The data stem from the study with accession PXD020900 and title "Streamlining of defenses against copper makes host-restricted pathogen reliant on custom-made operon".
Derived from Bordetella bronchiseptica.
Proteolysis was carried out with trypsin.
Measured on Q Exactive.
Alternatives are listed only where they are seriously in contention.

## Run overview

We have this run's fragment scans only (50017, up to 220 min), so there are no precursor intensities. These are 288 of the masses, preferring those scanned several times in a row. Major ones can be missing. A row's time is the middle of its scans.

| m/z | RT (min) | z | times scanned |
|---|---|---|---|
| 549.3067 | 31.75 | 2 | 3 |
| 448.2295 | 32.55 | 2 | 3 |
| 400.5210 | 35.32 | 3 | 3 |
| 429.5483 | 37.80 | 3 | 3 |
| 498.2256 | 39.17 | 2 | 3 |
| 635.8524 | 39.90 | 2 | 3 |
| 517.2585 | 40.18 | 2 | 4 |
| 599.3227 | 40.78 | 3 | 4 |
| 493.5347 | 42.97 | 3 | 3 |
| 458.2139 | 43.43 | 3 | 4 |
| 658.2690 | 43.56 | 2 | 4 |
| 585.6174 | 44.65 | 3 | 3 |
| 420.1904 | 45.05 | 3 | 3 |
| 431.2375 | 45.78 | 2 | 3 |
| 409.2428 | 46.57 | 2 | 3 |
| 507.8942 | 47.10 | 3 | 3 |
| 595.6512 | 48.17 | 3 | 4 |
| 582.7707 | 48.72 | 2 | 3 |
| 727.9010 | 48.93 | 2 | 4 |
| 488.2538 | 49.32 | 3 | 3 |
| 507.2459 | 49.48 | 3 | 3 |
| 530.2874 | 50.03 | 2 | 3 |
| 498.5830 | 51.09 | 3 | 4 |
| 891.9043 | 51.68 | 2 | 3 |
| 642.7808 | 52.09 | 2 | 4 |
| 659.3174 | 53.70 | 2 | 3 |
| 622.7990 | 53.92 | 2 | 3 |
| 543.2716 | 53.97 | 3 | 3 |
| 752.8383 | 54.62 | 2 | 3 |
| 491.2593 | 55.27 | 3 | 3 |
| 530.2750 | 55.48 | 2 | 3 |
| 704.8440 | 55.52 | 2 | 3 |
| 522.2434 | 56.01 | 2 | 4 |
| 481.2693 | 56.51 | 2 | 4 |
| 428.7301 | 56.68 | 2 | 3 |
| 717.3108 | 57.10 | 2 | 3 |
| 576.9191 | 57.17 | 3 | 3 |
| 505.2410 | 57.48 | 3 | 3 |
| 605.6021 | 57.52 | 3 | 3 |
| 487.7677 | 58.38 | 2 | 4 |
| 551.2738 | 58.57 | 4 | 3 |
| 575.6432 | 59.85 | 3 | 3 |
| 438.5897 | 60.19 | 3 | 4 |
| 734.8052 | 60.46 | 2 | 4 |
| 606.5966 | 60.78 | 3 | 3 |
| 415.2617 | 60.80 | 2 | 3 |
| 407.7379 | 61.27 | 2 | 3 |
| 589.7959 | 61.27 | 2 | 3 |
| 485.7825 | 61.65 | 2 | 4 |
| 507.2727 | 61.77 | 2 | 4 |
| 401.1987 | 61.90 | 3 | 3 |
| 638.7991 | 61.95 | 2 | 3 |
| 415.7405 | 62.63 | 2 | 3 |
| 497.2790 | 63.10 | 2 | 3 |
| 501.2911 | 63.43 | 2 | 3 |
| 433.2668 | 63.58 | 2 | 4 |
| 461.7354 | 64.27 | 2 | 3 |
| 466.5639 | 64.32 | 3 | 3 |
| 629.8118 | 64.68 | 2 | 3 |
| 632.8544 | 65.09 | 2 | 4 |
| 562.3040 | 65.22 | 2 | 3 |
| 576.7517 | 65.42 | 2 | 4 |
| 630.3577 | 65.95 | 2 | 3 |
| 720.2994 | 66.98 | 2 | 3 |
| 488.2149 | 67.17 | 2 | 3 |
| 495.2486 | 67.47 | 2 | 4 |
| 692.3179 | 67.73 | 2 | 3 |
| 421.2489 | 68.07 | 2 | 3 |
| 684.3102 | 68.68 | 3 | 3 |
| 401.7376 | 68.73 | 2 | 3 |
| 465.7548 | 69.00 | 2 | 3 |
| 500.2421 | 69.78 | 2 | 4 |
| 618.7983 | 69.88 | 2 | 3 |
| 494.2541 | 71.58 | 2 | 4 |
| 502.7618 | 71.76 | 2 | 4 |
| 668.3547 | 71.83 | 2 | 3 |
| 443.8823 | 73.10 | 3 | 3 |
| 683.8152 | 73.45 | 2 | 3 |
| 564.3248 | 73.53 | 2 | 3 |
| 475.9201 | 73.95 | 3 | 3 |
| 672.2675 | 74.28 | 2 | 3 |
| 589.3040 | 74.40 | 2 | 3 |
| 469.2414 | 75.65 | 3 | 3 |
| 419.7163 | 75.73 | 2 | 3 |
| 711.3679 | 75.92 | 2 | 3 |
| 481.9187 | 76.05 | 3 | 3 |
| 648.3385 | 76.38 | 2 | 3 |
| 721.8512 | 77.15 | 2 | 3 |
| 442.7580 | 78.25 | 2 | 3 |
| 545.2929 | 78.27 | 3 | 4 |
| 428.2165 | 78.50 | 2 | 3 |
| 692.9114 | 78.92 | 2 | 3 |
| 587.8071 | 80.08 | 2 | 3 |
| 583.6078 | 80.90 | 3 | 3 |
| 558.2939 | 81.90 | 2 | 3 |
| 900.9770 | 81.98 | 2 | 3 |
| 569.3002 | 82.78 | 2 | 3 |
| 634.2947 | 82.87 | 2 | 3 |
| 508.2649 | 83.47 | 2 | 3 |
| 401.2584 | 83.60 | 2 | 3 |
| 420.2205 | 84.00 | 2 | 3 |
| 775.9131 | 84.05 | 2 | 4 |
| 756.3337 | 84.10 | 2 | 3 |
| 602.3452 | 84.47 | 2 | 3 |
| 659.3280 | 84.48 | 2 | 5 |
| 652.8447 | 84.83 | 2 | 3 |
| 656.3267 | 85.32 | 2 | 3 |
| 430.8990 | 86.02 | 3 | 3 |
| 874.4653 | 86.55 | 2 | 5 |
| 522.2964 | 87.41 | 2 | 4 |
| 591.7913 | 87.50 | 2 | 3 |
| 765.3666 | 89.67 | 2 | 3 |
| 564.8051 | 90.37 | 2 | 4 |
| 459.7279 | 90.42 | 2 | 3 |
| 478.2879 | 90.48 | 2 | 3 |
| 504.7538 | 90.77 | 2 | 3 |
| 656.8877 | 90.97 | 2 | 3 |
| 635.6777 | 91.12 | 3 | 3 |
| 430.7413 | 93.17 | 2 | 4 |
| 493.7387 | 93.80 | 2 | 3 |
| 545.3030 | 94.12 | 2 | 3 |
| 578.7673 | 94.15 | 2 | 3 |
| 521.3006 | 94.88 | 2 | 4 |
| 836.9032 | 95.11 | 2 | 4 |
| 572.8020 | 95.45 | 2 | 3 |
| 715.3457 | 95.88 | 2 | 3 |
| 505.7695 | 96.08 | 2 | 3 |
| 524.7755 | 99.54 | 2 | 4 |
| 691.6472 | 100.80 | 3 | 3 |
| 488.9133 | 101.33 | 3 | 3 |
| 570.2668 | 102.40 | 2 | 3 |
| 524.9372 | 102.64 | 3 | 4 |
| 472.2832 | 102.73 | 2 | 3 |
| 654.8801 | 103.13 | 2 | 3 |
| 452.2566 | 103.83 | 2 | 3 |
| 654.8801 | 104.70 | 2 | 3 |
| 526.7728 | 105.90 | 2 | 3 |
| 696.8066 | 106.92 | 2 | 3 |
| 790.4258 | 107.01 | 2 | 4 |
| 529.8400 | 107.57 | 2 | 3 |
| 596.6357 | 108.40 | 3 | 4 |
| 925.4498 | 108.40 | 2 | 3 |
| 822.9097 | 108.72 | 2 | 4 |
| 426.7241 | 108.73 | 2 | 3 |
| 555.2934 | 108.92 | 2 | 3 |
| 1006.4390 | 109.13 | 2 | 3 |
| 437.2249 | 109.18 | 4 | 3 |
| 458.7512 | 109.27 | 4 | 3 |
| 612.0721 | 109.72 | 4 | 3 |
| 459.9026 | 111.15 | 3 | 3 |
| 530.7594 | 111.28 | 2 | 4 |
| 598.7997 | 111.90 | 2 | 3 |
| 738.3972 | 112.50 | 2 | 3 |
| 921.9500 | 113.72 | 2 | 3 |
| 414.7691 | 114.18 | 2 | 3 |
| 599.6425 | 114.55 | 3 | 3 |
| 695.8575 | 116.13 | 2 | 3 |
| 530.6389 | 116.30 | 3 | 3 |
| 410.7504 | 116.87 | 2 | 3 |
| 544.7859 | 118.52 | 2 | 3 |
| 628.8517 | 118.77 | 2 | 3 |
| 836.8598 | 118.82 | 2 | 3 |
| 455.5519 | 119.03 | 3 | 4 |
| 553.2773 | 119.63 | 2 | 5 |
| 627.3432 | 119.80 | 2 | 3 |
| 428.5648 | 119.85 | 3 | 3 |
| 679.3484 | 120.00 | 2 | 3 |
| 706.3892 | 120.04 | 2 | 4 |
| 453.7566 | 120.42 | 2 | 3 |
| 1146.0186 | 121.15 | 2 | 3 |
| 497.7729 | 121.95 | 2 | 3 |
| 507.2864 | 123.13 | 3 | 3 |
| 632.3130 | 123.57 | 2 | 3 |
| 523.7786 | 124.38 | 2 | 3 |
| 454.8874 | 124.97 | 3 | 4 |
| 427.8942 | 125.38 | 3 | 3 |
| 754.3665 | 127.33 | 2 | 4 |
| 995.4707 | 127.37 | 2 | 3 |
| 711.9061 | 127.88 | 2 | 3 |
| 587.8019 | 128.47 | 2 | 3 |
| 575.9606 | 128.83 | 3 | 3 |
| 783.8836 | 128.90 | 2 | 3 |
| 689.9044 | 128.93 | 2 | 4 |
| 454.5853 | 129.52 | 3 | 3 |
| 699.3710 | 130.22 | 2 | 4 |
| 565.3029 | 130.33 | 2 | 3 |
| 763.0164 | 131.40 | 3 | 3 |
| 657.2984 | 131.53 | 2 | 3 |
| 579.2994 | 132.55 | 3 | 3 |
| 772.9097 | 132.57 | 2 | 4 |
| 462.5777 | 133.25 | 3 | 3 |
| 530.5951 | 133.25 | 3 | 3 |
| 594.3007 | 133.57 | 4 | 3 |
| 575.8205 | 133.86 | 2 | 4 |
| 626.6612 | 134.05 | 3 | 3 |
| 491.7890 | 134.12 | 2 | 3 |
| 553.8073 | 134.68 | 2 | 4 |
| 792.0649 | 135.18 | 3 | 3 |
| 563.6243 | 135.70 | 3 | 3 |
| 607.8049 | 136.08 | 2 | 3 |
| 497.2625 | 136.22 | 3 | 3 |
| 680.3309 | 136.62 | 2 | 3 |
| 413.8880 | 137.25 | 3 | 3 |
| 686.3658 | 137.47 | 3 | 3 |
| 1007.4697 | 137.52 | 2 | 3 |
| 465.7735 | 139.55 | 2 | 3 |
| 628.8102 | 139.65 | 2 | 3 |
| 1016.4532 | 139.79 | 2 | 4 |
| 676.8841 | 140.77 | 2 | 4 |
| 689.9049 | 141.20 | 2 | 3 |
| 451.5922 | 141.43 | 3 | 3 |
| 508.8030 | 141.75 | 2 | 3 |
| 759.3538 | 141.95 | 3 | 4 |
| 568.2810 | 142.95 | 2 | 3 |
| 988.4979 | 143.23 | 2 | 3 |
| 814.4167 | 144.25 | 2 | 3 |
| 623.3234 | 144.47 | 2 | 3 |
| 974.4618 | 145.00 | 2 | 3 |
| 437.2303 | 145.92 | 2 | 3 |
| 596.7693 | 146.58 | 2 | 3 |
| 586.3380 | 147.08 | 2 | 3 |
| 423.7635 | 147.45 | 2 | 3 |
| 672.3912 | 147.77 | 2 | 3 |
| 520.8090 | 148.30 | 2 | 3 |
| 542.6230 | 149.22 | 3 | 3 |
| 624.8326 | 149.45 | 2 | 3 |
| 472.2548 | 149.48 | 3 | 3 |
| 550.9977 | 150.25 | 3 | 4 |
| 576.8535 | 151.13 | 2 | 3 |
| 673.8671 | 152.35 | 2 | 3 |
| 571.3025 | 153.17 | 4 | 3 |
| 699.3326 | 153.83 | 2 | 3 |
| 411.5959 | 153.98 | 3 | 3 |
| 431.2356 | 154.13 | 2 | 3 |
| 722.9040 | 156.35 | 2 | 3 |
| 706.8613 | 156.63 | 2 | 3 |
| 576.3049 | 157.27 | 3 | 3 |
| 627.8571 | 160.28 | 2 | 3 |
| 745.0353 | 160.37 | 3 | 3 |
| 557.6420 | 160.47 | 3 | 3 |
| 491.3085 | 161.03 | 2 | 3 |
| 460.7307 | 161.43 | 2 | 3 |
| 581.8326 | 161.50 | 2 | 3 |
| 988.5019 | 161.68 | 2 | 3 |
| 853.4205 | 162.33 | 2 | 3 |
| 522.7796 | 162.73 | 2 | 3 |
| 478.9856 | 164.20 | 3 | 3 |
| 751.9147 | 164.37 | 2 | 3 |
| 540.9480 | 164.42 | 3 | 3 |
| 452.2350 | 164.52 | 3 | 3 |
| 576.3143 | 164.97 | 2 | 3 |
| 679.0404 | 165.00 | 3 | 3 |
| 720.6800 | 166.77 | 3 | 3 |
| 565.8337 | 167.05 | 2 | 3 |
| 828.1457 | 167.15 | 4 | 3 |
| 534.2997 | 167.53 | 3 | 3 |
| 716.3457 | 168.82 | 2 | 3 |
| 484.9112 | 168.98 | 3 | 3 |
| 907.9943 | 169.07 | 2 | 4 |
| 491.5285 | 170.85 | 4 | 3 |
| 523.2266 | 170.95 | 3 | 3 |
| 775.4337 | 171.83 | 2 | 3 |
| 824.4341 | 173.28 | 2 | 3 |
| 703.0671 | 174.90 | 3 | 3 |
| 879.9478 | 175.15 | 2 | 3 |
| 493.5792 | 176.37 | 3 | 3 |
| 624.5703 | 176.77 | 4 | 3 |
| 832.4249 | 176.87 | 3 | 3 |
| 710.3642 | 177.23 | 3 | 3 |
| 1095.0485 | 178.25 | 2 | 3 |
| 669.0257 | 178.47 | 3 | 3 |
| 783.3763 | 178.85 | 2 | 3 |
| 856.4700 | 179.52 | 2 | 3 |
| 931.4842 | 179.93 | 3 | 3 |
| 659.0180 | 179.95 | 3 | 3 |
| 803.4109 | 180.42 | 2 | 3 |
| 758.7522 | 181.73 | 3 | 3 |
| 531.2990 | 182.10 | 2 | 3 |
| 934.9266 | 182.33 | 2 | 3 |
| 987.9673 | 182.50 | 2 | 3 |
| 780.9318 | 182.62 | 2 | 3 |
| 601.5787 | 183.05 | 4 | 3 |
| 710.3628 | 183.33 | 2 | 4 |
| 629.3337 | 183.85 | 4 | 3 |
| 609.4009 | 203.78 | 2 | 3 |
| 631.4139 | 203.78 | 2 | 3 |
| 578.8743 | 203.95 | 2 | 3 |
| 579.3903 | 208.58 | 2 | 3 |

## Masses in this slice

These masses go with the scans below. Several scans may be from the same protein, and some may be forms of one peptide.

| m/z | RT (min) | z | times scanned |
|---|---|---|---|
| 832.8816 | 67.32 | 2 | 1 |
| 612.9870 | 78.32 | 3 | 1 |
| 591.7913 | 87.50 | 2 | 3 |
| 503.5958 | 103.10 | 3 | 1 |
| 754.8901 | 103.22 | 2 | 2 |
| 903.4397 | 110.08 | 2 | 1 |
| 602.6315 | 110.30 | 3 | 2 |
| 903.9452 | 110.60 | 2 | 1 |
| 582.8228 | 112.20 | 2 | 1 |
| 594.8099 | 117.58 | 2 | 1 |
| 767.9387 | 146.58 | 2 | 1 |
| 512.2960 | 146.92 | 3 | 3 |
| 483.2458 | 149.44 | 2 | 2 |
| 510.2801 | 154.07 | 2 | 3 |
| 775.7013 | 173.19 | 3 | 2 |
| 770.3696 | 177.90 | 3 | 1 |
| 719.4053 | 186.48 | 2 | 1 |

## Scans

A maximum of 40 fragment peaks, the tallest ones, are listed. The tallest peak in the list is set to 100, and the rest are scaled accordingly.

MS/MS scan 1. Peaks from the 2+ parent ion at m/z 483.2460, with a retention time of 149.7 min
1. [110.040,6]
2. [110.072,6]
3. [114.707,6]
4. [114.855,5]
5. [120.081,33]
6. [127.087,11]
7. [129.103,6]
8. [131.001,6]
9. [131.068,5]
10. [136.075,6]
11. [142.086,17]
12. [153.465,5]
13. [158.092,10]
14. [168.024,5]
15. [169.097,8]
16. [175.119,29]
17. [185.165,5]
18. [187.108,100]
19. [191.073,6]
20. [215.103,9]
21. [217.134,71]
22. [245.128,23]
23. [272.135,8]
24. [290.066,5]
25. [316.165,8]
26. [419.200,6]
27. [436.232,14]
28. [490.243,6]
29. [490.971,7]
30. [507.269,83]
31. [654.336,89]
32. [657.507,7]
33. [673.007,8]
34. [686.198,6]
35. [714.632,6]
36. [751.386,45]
Ions assigned:
  120.081 Imm-F
  158.092 y1-NH3
  175.119 y1
  187.108 a2
  215.103 b2
  217.134 int PF-CO
  245.128 int PF
  272.135 y2-NH3
  316.165 int PFA
  419.200 y3-NH3
  436.232 y3
  490.243 y4-NH3
  507.269 y4
  654.336 y5
  751.386 y6
Candidate: DVPFAFNR
Confidence: 0.99

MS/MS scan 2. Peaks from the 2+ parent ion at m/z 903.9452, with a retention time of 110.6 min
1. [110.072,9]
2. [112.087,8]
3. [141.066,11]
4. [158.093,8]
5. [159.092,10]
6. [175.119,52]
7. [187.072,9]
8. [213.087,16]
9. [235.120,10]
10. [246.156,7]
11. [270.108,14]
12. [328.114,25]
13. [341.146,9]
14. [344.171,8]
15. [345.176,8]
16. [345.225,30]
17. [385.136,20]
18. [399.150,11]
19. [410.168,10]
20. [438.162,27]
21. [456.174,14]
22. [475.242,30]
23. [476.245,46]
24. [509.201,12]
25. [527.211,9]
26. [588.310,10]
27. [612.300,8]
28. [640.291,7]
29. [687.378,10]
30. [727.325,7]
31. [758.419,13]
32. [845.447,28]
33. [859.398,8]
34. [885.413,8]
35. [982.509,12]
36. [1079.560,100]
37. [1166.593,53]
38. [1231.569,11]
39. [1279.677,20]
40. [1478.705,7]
Ions assigned:
  110.072 Imm-H
  112.087 Imm-R-NH3
  158.093 y1-NH3
  175.119 y1
  187.072 int DA
  213.087 int PD
  235.120 int PH
  246.156 y2
  270.108 int GPD
  328.114 int PDD
  341.146 b4
  345.225 y3
  385.136 int GPDD
  399.150 int PDDA
  438.162 b5-H2O
  456.174 b5
  509.201 b6-H2O
  527.211 b6
  588.310 y5
  612.300 a7
  640.291 b7
  687.378 y6
  727.325 b8
  758.419 y7
  845.447 y8
  982.509 y9
  1079.560 y10
  1166.593 y11
  1279.677 y12
Candidate: AGPDDALSPHSAVQDVAR with an M+1 precursor
Confidence: 0.99

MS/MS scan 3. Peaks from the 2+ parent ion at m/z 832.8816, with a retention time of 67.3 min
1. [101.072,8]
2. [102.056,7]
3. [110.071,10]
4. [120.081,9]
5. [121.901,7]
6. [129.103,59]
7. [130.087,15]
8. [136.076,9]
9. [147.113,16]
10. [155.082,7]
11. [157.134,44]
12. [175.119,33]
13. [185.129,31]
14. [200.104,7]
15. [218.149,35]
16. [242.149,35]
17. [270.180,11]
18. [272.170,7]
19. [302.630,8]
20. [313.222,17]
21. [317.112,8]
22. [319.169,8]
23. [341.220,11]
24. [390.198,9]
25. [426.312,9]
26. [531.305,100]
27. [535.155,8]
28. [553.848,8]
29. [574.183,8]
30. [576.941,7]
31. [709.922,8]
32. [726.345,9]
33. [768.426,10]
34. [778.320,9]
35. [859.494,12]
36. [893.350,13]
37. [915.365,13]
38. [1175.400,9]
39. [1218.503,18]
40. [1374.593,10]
Ions assigned: no ion series assigned
Candidate: unknown

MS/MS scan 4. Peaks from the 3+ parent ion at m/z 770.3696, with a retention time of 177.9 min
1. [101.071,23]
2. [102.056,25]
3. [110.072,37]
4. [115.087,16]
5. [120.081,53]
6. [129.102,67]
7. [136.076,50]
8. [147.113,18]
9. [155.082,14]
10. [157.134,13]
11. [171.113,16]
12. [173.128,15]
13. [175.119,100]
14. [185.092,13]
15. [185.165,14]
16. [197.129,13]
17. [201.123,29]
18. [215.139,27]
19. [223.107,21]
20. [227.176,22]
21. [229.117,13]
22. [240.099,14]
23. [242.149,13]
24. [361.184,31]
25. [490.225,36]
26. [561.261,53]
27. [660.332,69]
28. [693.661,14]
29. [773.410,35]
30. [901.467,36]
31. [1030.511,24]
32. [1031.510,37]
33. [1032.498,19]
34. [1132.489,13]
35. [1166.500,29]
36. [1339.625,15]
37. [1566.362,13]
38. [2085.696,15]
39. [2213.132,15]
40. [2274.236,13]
Ions assigned:
  101.071 Imm-Q
  102.056 Imm-E
  175.119 y1
  361.184 y3
  490.225 y4
  561.261 y5
  660.332 y6
  773.410 y7
  901.467 y8
  1030.511 y9
  1166.500 b11
Candidate: MKNESSTTTADLEQLVAEADR
Confidence: 0.90

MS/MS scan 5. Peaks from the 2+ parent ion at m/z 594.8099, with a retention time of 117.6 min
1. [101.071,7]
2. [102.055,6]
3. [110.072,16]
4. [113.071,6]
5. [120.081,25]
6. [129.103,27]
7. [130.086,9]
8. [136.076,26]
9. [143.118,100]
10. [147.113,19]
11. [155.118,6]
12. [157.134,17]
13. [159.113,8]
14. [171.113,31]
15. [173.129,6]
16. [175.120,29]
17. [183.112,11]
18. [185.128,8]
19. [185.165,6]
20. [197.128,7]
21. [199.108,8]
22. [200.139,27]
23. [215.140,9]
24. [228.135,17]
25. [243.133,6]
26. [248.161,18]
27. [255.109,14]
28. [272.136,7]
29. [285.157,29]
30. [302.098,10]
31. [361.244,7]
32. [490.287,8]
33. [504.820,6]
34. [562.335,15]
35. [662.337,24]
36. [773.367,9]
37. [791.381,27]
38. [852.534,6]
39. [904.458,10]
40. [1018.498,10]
Ions assigned:
  102.055 Imm-E
  129.103 y1-H2O
  130.086 y1-NH3
  143.118 a2
  147.113 y1
  171.113 b2
  197.128 int LT-H2O
  200.139 int IN-CO
  215.140 int LT
  228.135 int IN
  243.133 int LE
  248.161 y2
  285.157 b3
  302.098 int EGD
  361.244 y3
  490.287 y4
  662.337 y6
  773.367 y7-H2O
  791.381 y7
  904.458 y8
  1018.498 y9
Candidate: GINLEGDELTK
Confidence: 0.99

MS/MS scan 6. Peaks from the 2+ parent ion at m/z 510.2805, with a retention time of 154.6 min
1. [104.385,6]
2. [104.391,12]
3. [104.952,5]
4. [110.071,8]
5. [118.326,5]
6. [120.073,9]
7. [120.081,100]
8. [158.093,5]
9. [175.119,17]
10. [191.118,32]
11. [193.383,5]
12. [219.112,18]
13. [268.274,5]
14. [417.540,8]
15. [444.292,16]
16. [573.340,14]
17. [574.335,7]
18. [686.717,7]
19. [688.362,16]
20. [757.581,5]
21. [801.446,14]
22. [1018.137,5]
Ions assigned:
  120.081 Imm-F
  158.093 y1-NH3
  175.119 y1
  191.118 a2
  219.112 b2
  444.292 y4
  573.340 y5
  688.362 y6
  801.446 y7
Candidate: FALDEGVLR
Confidence: 0.99

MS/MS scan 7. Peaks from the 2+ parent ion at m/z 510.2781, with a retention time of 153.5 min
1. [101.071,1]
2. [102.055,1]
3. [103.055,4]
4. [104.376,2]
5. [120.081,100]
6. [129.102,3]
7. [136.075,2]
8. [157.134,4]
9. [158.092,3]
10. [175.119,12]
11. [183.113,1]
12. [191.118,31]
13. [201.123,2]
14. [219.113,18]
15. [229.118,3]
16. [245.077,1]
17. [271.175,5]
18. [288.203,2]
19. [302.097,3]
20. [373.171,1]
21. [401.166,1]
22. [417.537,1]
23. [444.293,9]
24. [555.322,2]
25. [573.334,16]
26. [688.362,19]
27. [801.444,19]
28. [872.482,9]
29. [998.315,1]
Same precursor as scan 6. The peaks in common include scan 6's b2, y1, y4, y5, y6 and y7.
Ions assigned:
  102.055 Imm-E
  120.081 Imm-F
  158.092 y1-NH3
  175.119 y1
  191.118 a2
  201.123 int LD-CO
  219.113 b2
  229.118 int LD
  245.077 int DE
  271.175 y2-NH3
  288.203 y2
  302.097 int DEG
  401.166 int DEGV
  444.293 y4
  555.322 y5-H2O
  573.334 y5
  688.362 y6
  801.444 y7
  872.482 y8
Candidate: FALDEGVLR
Confidence: 0.99

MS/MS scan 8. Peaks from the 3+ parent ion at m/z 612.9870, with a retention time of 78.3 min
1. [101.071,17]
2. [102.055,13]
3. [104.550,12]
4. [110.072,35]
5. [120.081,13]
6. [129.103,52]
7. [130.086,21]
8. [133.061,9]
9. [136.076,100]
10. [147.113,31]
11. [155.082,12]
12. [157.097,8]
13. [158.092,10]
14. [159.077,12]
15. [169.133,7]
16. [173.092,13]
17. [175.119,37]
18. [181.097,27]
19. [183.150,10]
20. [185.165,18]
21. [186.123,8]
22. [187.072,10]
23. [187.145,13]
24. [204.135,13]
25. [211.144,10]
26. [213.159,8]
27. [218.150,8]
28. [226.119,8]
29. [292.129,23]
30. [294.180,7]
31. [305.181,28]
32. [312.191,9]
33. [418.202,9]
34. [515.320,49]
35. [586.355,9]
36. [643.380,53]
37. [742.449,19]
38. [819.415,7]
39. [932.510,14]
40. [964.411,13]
Ions assigned:
  102.055 a1
  110.072 Imm-H
  129.103 y1-H2O
  130.086 y1-NH3
  147.113 y1
  173.092 a2
  186.123 y2-H2O
  204.135 y2
  226.119 int GAP
  294.180 int PLT-H2O
  305.181 y3
  312.191 int PLT
  515.320 y5
  586.355 y6
  643.380 y7
  742.449 y8
  964.411 b10-H2O
Candidate: EAKDHGEGGTLVGAPLTGK
Confidence: 0.90

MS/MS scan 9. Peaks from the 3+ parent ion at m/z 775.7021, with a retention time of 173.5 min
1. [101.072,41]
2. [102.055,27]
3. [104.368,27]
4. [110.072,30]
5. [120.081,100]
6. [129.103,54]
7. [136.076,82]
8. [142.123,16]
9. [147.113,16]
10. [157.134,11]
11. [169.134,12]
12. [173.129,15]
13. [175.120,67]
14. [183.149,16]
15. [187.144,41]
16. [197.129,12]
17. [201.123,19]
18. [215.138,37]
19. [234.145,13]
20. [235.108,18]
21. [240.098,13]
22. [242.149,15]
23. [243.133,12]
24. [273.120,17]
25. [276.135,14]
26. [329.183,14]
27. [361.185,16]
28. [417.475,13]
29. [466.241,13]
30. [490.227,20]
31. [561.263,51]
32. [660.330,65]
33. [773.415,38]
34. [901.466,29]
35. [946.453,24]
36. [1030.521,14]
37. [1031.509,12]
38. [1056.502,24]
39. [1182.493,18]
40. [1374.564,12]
Against scan 4, the neutral mass is about 16.00 Da heavier. Recurring here: that scan's y1, y3, y4, y5, y6, y7, y8 and y9. Shifted by that mass: that scan's b11 to 1182.493.
Ions assigned:
  101.072 Imm-Q
  102.055 Imm-E
  175.120 y1
  273.120 y2-NH3
  276.135 b2
  361.185 y3
  490.227 y4
  561.263 y5
  660.330 y6
  773.415 y7
  901.466 y8
  1030.521 y9
  1182.493 b11
Candidate: M[Oxidation]KNESSTTTADLEQLVAEADR
Confidence: 0.99

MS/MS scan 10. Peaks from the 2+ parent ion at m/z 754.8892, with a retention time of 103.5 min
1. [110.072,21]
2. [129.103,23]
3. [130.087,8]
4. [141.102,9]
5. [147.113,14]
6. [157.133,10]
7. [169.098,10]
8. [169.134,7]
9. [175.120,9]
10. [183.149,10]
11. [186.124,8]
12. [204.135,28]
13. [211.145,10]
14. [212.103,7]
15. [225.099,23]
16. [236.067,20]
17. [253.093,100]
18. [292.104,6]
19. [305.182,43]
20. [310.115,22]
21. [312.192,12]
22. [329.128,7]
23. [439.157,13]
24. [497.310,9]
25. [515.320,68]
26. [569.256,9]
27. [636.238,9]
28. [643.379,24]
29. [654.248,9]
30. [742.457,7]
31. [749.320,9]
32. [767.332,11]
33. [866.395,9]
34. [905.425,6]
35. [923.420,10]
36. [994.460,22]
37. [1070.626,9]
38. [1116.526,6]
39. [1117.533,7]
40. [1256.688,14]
Relative to scan 8, the neutral mass is about 328.18 Da lighter. Shared peaks include scan 8's y1, y2, y3, y5 and y7.
Ions assigned:
  110.072 Imm-H
  129.103 y1-H2O
  130.087 y1-NH3
  141.102 int AP-CO
  147.113 y1
  169.098 int AP
  183.149 int PL-CO
  186.124 y2-H2O
  204.135 y2
  211.145 int PL
  225.099 a2
  253.093 b2
  292.104 b3-H2O
  305.182 y3
  310.115 b3
  312.192 int PLT
  439.157 b4
  497.310 y5-H2O
  515.320 y5
  636.238 b7-H2O
  643.379 y7
  654.248 b7
  749.320 b8-H2O
  767.332 b8
  866.395 b9
  923.420 b10
  994.460 b11
  1070.626 y12
  1256.688 y14
Candidate: DHGEGGTLVGAPLTGK
Confidence: 0.99

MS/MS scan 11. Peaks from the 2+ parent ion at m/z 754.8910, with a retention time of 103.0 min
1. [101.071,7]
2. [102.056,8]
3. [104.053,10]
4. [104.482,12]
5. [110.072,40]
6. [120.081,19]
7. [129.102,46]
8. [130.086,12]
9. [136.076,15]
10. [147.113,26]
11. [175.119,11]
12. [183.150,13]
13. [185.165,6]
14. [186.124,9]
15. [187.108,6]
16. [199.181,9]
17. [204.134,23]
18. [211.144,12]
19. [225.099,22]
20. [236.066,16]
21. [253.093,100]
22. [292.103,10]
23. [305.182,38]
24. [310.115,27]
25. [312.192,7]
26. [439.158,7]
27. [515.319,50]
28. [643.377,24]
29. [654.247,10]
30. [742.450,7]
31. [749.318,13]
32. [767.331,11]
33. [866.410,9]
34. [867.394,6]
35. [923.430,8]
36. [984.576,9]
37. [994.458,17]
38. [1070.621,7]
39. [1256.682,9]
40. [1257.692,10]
The same precursor as scan 10. The peaks in common include scan 10's b11, y1, y2, y3, y5, y7, y12 and y14.
Ions assigned:
  102.056 Imm-E
  110.072 Imm-H
  129.102 y1-H2O
  130.086 y1-NH3
  147.113 y1
  183.150 int PL-CO
  186.124 y2-H2O
  187.108 y2-NH3
  204.134 y2
  211.144 int PL
  225.099 a2
  253.093 b2
  292.103 b3-H2O
  305.182 y3
  310.115 b3
  312.192 int PLT
  439.158 b4
  515.319 y5
  643.377 y7
  654.247 b7
  742.450 y8
  749.318 b8-H2O
  767.331 b8
  866.410 b9
  923.430 b10
  994.458 b11
  1070.621 y12
  1256.682 y14
  1257.692 y14 13C
Candidate: DHGEGGTLVGAPLTGK
Confidence: 0.99

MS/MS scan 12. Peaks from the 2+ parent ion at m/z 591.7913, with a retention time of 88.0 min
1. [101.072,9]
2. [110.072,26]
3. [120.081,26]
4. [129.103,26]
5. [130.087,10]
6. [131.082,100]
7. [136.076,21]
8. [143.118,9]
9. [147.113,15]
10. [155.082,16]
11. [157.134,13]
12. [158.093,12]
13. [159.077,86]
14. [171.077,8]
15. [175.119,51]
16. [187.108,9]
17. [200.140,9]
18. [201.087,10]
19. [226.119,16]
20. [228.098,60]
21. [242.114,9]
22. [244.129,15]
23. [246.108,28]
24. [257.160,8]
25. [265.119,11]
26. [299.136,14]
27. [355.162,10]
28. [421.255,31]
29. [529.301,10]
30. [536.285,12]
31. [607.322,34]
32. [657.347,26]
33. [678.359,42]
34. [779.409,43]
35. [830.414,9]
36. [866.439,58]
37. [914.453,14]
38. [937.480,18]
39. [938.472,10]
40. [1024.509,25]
Ions assigned:
  120.081 Imm-F
  131.082 a2
  158.093 y1-NH3
  159.077 b2
  175.119 y1
  226.119 int TAA-H2O
  228.098 b3-H2O
  244.129 int TAA
  246.108 b3
  257.160 y2-NH3
  299.136 b4-H2O
  421.255 y3
  536.285 y4
  607.322 y5
  678.359 y6
  779.409 y7
  866.439 y8
  937.480 y9
  1024.509 y10
Candidate: SASASTAADFVR
Confidence: 0.99

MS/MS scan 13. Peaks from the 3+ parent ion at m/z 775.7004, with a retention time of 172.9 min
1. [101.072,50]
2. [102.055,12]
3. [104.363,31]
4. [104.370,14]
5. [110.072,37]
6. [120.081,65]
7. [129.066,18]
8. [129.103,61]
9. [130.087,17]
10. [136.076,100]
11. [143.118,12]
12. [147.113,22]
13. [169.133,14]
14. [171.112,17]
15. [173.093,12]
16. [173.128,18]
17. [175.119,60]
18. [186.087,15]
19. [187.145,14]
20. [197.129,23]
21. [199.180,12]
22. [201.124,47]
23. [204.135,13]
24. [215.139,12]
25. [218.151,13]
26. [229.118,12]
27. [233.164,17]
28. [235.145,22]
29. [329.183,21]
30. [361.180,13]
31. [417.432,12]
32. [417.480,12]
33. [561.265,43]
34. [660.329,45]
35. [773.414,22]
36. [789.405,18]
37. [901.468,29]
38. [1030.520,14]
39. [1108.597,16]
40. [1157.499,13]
The same precursor as scan 9. The peaks in common include scan 9's y1, y3, y5, y6, y7, y8 and y9.
Ions assigned:
  101.072 Imm-Q
  102.055 Imm-E
  175.119 y1
  361.180 y3
  561.265 y5
  660.329 y6
  773.414 y7
  901.468 y8
  1030.520 y9
Candidate: M[Oxidation]KNESSTTTADLEQLVAEADR
Confidence: 0.90

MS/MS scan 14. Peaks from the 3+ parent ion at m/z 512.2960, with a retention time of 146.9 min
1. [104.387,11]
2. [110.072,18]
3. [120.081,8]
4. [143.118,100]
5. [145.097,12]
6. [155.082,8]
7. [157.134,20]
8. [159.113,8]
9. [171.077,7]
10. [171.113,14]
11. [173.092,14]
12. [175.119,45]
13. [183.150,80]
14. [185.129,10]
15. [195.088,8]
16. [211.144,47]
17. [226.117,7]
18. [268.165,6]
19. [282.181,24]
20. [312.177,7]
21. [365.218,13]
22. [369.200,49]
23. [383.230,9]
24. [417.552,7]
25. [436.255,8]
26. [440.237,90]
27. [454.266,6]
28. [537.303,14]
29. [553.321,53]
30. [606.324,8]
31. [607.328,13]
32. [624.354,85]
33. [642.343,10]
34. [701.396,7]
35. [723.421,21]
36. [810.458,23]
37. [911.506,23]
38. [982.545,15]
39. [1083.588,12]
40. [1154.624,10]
Ions assigned:
  110.072 Imm-H
  143.118 a2
  145.097 int AT-CO
  155.082 int AT-H2O
  157.134 int LA-CO
  171.113 b2
  173.092 int AT
  175.119 y1
  183.150 int IP-CO
  185.129 int LA
  195.088 int GH
  211.144 int IP
  268.165 b3
  282.181 int PLA
  312.177 y2
  369.200 y3
  383.230 int PLAT
  440.237 y4
  454.266 int PLATA
  553.321 y5
  607.328 y6-NH3
  624.354 y6
  723.421 y7
  810.458 y8
  911.506 b10
  982.545 b11
  1083.588 y11
  1154.624 y12
Candidate: GIPLATATSVALAGHR
Confidence: 0.99

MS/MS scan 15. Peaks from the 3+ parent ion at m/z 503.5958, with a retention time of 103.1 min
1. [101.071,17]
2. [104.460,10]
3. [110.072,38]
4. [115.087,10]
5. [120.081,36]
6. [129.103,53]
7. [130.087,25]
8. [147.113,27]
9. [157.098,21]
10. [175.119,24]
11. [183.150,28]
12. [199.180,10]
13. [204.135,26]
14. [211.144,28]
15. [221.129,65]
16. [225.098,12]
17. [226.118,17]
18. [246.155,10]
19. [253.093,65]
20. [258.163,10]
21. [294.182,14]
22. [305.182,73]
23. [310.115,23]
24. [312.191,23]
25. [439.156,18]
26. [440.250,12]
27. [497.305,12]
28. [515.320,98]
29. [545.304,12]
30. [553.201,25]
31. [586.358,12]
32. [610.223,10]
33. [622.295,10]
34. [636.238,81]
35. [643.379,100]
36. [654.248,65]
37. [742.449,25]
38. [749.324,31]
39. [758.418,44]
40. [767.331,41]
The same neutral mass as scan 10, in a different charge state and at about the same time. Shared peaks include scan 10's b4, b7, b8, y1, y2, y3, y5 and y7.
Ions assigned:
  110.072 Imm-H
  129.103 y1-H2O
  130.087 y1-NH3
  147.113 y1
  157.098 int VG
  183.150 int PL-CO
  204.135 y2
  211.144 int PL
  225.098 a2
  226.118 int GAP
  253.093 b2
  258.163 y5 2+
  294.182 int PLT-H2O
  305.182 y3
  310.115 b3
  312.191 int PLT
  439.156 b4
  497.305 y5-H2O
  515.320 y5
  553.201 b6
  586.358 y6
  636.238 b7-H2O
  643.379 y7
  654.248 b7
  742.449 y8
  749.324 b8-H2O
  767.331 b8
Candidate: DHGEGGTLVGAPLTGK
Confidence: 0.99

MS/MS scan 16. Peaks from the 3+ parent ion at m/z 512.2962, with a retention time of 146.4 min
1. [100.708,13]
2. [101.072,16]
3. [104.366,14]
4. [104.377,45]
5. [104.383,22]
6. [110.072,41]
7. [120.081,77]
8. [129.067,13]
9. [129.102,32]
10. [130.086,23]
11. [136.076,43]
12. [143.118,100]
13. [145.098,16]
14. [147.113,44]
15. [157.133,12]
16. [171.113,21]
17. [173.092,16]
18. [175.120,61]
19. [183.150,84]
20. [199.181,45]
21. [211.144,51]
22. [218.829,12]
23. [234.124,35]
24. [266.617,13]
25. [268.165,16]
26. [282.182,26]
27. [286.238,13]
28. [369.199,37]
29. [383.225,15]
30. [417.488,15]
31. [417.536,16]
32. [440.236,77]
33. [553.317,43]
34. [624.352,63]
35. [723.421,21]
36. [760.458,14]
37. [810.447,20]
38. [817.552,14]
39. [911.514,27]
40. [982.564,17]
The same precursor as scan 14. The peaks in common include that scan's b11, y1, y3, y4, y5, y6, y7 and y8.
Ions assigned:
  101.072 int AG-CO
  110.072 Imm-H
  129.067 int AG
  143.118 a2
  145.098 int AT-CO
  171.113 b2
  173.092 int AT
  175.120 y1
  183.150 int IP-CO
  211.144 int IP
  268.165 b3
  282.182 int PLA
  369.199 y3
  383.225 int PLAT
  440.236 y4
  553.317 y5
  624.352 y6
  723.421 y7
  810.447 y8
  911.514 b10
  982.564 b11
Candidate: GIPLATATSVALAGHR
Confidence: 0.99

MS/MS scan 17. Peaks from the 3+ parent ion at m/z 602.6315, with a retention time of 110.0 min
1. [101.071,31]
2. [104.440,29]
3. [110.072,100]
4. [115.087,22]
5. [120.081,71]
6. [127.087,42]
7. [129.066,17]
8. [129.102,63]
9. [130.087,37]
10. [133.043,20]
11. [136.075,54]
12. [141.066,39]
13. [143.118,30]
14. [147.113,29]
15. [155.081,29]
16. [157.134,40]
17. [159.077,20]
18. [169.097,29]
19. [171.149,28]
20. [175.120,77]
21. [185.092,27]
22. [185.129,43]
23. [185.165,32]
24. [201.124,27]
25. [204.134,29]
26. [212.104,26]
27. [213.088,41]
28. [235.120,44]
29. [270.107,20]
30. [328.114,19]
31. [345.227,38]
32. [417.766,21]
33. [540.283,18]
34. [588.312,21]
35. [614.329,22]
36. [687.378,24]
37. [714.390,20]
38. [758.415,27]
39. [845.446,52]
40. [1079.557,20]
Ions assigned:
  101.071 a2
  110.072 Imm-H
  129.066 b2
  175.120 y1
  270.107 int GPD
  328.114 int PDD
  345.227 y3
  540.283 y10 2+
  588.312 y5
  687.378 y6
  758.415 y7
  845.446 y8
  1079.557 y10
Candidate: AGPDDALSPHSAVQDVAR
Confidence: 0.90

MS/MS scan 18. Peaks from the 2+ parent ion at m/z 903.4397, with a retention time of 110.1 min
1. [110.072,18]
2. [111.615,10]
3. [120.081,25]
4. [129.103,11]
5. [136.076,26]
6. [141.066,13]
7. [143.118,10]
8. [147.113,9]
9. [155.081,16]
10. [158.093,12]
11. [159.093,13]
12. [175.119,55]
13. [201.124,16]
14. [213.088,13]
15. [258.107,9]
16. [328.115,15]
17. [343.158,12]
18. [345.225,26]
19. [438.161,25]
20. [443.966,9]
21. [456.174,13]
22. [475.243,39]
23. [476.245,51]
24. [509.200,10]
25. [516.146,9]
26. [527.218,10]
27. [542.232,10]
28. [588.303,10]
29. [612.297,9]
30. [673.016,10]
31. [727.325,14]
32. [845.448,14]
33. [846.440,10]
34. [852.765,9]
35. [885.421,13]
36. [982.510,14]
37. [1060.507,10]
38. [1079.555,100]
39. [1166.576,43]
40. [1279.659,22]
Same neutral mass as scan 17, at another charge and at about the same time. Shared peaks include scan 17's y1, y3, y5, y8 and y10.
Ions assigned:
  110.072 Imm-H
  155.081 int GP
  158.093 y1-NH3
  175.119 y1
  201.124 int LS
  213.088 int PD
  328.115 int PDD
  345.225 y3
  438.161 b5-H2O
  456.174 b5
  509.200 b6-H2O
  527.218 b6
  588.303 y5
  727.325 b8
  845.448 y8
  982.510 y9
  1079.555 y10
  1166.576 y11
  1279.659 y12
Candidate: AGPDDALSPHSAVQDVAR
Confidence: 0.99

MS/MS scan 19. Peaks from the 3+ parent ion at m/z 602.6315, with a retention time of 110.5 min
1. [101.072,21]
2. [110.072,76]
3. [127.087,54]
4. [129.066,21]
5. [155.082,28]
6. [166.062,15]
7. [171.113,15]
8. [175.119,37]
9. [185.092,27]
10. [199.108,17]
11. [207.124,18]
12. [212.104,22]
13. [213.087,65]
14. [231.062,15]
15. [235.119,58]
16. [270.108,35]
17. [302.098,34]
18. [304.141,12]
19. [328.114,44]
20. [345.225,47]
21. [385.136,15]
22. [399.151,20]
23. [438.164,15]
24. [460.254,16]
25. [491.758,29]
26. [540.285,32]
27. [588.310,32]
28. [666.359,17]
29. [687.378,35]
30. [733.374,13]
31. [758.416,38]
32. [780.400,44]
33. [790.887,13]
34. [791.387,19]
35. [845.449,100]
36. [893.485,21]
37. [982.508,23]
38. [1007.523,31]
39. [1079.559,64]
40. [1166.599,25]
The same precursor as scan 17. Recurring here: that scan's y1, y3, y5, y6, y7, y8, y10 and y10 2+.
Ions assigned:
  101.072 a2
  110.072 Imm-H
  127.087 int GP-CO
  129.066 b2
  155.082 int GP
  171.113 int AV
  175.119 y1
  185.092 int SP
  207.124 int PH-CO
  213.087 int PD
  231.062 int DD
  235.119 int PH
  270.108 int GPD
  302.098 int DDA
  328.114 int PDD
  345.225 y3
  385.136 int GPDD
  399.151 int PDDA
  438.164 b5-H2O
  460.254 y4
  491.758 y9 2+
  540.285 y10 2+
  588.310 y5
  687.378 y6
  733.374 y14 2+
  758.416 y7
  790.887 y15 2+
  791.387 y15 2+ 13C
  845.449 y8
  982.508 y9
  1079.559 y10
  1166.599 y11
Candidate: AGPDDALSPHSAVQDVAR
Confidence: 0.99
Another precursor seems to contribute: TPNLNYNLTR (2+, m/z 603.32): b2 199.108, y5 666.359, y6 780.400, y7 893.485, y8 1007.523

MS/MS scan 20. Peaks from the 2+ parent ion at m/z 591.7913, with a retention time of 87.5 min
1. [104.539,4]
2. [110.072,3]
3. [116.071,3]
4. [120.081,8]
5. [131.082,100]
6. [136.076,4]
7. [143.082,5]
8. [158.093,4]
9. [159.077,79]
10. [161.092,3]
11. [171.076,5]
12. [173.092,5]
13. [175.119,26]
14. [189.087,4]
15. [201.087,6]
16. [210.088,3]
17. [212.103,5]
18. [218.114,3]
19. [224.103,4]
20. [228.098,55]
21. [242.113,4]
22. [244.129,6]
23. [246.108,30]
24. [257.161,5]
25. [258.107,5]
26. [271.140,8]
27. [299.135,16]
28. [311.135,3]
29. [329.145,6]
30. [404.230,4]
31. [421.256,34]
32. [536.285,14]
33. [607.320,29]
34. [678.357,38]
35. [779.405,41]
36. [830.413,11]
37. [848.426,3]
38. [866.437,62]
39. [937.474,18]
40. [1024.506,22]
Same precursor as scan 12. Recurring here: that scan's y3, y4, y5, y6, y7, y8, y9 and y10.
Ions assigned:
  120.081 Imm-F
  131.082 a2
  143.082 int AA
  158.093 y1-NH3
  159.077 b2
  161.092 int ST-CO
  171.076 int ST-H2O
  173.092 int TA
  175.119 y1
  189.087 int ST
  218.114 a3
  228.098 b3-H2O
  244.129 int TAA
  246.108 b3
  257.161 y2-NH3
  258.107 int AAD
  299.135 b4-H2O
  404.230 y3-NH3
  421.256 y3
  536.285 y4
  607.320 y5
  678.357 y6
  779.405 y7
  848.426 y8-H2O
  866.437 y8
  937.474 y9
  1024.506 y10
Candidate: SASASTAADFVR
Confidence: 0.99

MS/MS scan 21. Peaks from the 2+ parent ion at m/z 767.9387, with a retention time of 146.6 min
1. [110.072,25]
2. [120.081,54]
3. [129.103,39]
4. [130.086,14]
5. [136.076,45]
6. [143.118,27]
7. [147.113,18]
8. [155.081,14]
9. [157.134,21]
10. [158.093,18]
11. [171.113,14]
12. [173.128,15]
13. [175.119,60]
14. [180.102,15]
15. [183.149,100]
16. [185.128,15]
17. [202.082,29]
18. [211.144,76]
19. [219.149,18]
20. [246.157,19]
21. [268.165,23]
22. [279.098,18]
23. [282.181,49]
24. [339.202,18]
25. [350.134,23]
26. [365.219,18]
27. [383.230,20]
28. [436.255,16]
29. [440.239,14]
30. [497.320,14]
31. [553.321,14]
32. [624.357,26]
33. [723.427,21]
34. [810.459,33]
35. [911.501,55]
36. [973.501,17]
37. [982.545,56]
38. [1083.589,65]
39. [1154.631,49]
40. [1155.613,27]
Same neutral mass as scan 14, in a different charge state and at about the same time. Recurring here: scan 14's y1, y4, y5, y6, y7, y8, y11 and y12.
Ions assigned:
  110.072 Imm-H
  143.118 a2
  157.134 int LA-CO
  158.093 y1-NH3
  171.113 b2
  175.119 y1
  183.149 int IP-CO
  185.128 int LA
  211.144 int IP
  268.165 b3
  282.181 int PLA
  383.230 int PLAT
  440.239 y4
  553.321 y5
  624.357 y6
  723.427 y7
  810.459 y8
  911.501 y9
  1083.589 y11
  1154.631 y12
Candidate: GIPLATATSVALAGHR
Confidence: 0.99

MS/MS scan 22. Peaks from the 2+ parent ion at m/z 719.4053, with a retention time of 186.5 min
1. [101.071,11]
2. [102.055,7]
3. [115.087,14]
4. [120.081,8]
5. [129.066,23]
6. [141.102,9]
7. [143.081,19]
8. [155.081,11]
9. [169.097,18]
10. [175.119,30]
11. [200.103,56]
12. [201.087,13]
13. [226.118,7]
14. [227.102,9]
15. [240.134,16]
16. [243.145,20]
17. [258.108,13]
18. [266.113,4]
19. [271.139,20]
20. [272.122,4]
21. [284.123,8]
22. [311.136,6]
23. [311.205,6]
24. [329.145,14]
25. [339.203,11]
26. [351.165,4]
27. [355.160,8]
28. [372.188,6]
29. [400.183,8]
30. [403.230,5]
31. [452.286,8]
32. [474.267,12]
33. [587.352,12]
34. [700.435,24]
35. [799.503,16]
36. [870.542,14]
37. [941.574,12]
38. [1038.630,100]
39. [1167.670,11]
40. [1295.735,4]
Ions assigned:
  101.071 int AG-CO
  102.055 Imm-E
  115.087 a2
  129.066 int AG
  141.102 int PA-CO
  143.081 b2
  169.097 int PA
  175.119 y1
  200.103 b3
  201.087 int AE
  227.102 int EP
  240.134 int PAA
  243.145 a4
  258.108 int GAE
  271.139 b4
  329.145 int AGAE
  339.203 int PAAV
  355.160 int GAEP
  372.188 a5
  400.183 b5
  403.230 y3
  452.286 int PAAVL
  474.267 y4
  587.352 y5
  700.435 y6
  799.503 y7
  870.542 y8
  941.574 y9
  1038.630 y10
  1167.670 y11
  1295.735 y13
Candidate: AAGAEPAAVLIALDR
Confidence: 0.99

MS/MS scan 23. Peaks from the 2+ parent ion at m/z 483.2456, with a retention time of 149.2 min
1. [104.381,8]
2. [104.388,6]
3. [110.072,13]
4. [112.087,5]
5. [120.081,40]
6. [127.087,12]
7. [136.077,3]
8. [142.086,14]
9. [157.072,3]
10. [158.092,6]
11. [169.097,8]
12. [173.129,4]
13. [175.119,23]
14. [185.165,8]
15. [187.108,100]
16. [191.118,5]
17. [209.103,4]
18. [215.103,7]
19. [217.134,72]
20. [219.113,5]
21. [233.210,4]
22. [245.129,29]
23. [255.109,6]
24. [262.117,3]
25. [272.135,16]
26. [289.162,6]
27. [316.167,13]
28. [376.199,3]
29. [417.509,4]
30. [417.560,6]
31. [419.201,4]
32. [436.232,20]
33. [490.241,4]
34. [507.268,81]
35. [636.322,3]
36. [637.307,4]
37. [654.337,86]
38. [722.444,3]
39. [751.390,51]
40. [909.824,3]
The same precursor as scan 1. Shared peaks include that scan's b2, y1, y3, y4, y5 and y6.
Ions assigned:
  112.087 Imm-R-NH3
  120.081 Imm-F
  158.092 y1-NH3
  175.119 y1
  187.108 a2
  191.118 int FA-CO
  215.103 b2
  217.134 int PF-CO
  219.113 int FA
  245.129 int PF
  262.117 int FN
  272.135 y2-NH3
  289.162 y2
  316.167 int PFA
  376.199 y6 2+
  419.201 y3-NH3
  436.232 y3
  490.241 y4-NH3
  507.268 y4
  637.307 y5-NH3
  654.337 y5
  751.390 y6
Candidate: DVPFAFNR
Confidence: 0.99

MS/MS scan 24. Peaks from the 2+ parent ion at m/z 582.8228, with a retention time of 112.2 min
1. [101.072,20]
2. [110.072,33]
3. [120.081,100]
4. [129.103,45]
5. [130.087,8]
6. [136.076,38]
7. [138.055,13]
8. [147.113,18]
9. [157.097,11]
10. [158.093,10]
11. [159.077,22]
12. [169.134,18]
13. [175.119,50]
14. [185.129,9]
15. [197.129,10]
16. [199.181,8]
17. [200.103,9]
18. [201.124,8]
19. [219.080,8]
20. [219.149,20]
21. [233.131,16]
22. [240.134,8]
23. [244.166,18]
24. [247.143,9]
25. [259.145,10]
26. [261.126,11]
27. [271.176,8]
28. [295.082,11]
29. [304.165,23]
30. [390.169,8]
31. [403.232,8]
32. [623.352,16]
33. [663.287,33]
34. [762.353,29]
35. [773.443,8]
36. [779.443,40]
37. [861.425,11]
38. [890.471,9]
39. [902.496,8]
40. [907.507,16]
Ions assigned:
  101.072 Imm-Q
  136.076 Imm-Y
  158.093 y1-NH3
  159.077 b2
  175.119 y1
  240.134 b3-H2O
  271.176 y2-NH3
  623.352 y5
  779.443 y7
  890.471 y8-NH3
  907.507 y8
Candidate: TGVQGVTYALR
Confidence: 0.99
Another precursor seems to contribute: GVFVVGC[Carbamidomethyl]EAAR (2+, m/z 582.80): b2 157.097, b3 304.165, b4 403.232, y6 663.287, y7 762.353, y8 861.425

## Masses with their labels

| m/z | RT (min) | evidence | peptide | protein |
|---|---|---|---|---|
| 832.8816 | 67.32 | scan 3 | not assigned | - |
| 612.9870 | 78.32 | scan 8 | EAKDHGEGGTLVGAPLTGK | pyrE |
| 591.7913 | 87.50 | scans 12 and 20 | SASASTAADFVR | pyrE |
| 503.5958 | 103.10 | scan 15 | DHGEGGTLVGAPLTGK | pyrE |
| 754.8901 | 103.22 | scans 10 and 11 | DHGEGGTLVGAPLTGK | pyrE |
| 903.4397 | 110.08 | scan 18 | AGPDDALSPHSAVQDVAR | pyrE |
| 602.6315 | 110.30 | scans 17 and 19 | AGPDDALSPHSAVQDVAR | pyrE |
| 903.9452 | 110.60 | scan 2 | AGPDDALSPHSAVQDVAR with an M+1 precursor | pyrE |
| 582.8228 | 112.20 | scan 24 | TGVQGVTYALR | Conserved inner membrane protein (A0A0H3LP72) |
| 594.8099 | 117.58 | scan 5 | GINLEGDELTK | Conserved inner membrane protein (A0A0H3LP72) |
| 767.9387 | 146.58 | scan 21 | GIPLATATSVALAGHR | pyrE |
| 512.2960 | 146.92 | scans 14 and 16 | GIPLATATSVALAGHR | pyrE |
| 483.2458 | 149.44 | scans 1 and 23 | DVPFAFNR | pyrE |
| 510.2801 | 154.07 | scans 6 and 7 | FALDEGVLR | pyrE |
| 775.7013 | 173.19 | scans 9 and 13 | M[Oxidation]KNESSTTTADLEQLVAEADR | Conserved inner membrane protein (A0A0H3LP72) |
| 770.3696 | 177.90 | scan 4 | MKNESSTTTADLEQLVAEADR | Conserved inner membrane protein (A0A0H3LP72) |
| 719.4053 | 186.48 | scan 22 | AAGAEPAAVLIALDR | pyrE |

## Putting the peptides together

- Scans 1, 2, 6, 7, 8, 10, 11, 12, 14, 15, 16, 17, 18, 19, 20, 21, 22 and 23: 8 peptides of Orotate phosphoribosyltransferase (pyrE, Q7WEU9). These scans cover residues 2-22, 77-92, 98-105, 107-125, 148-162 and 166-183 of its 224 residues.
- Scans 4, 5, 9, 13 and 24: 3 peptides of Conserved inner membrane protein (BB3225, A0A0H3LP72). These scans cover residues 1-21, 638-648 and 755-765 of its 866 residues.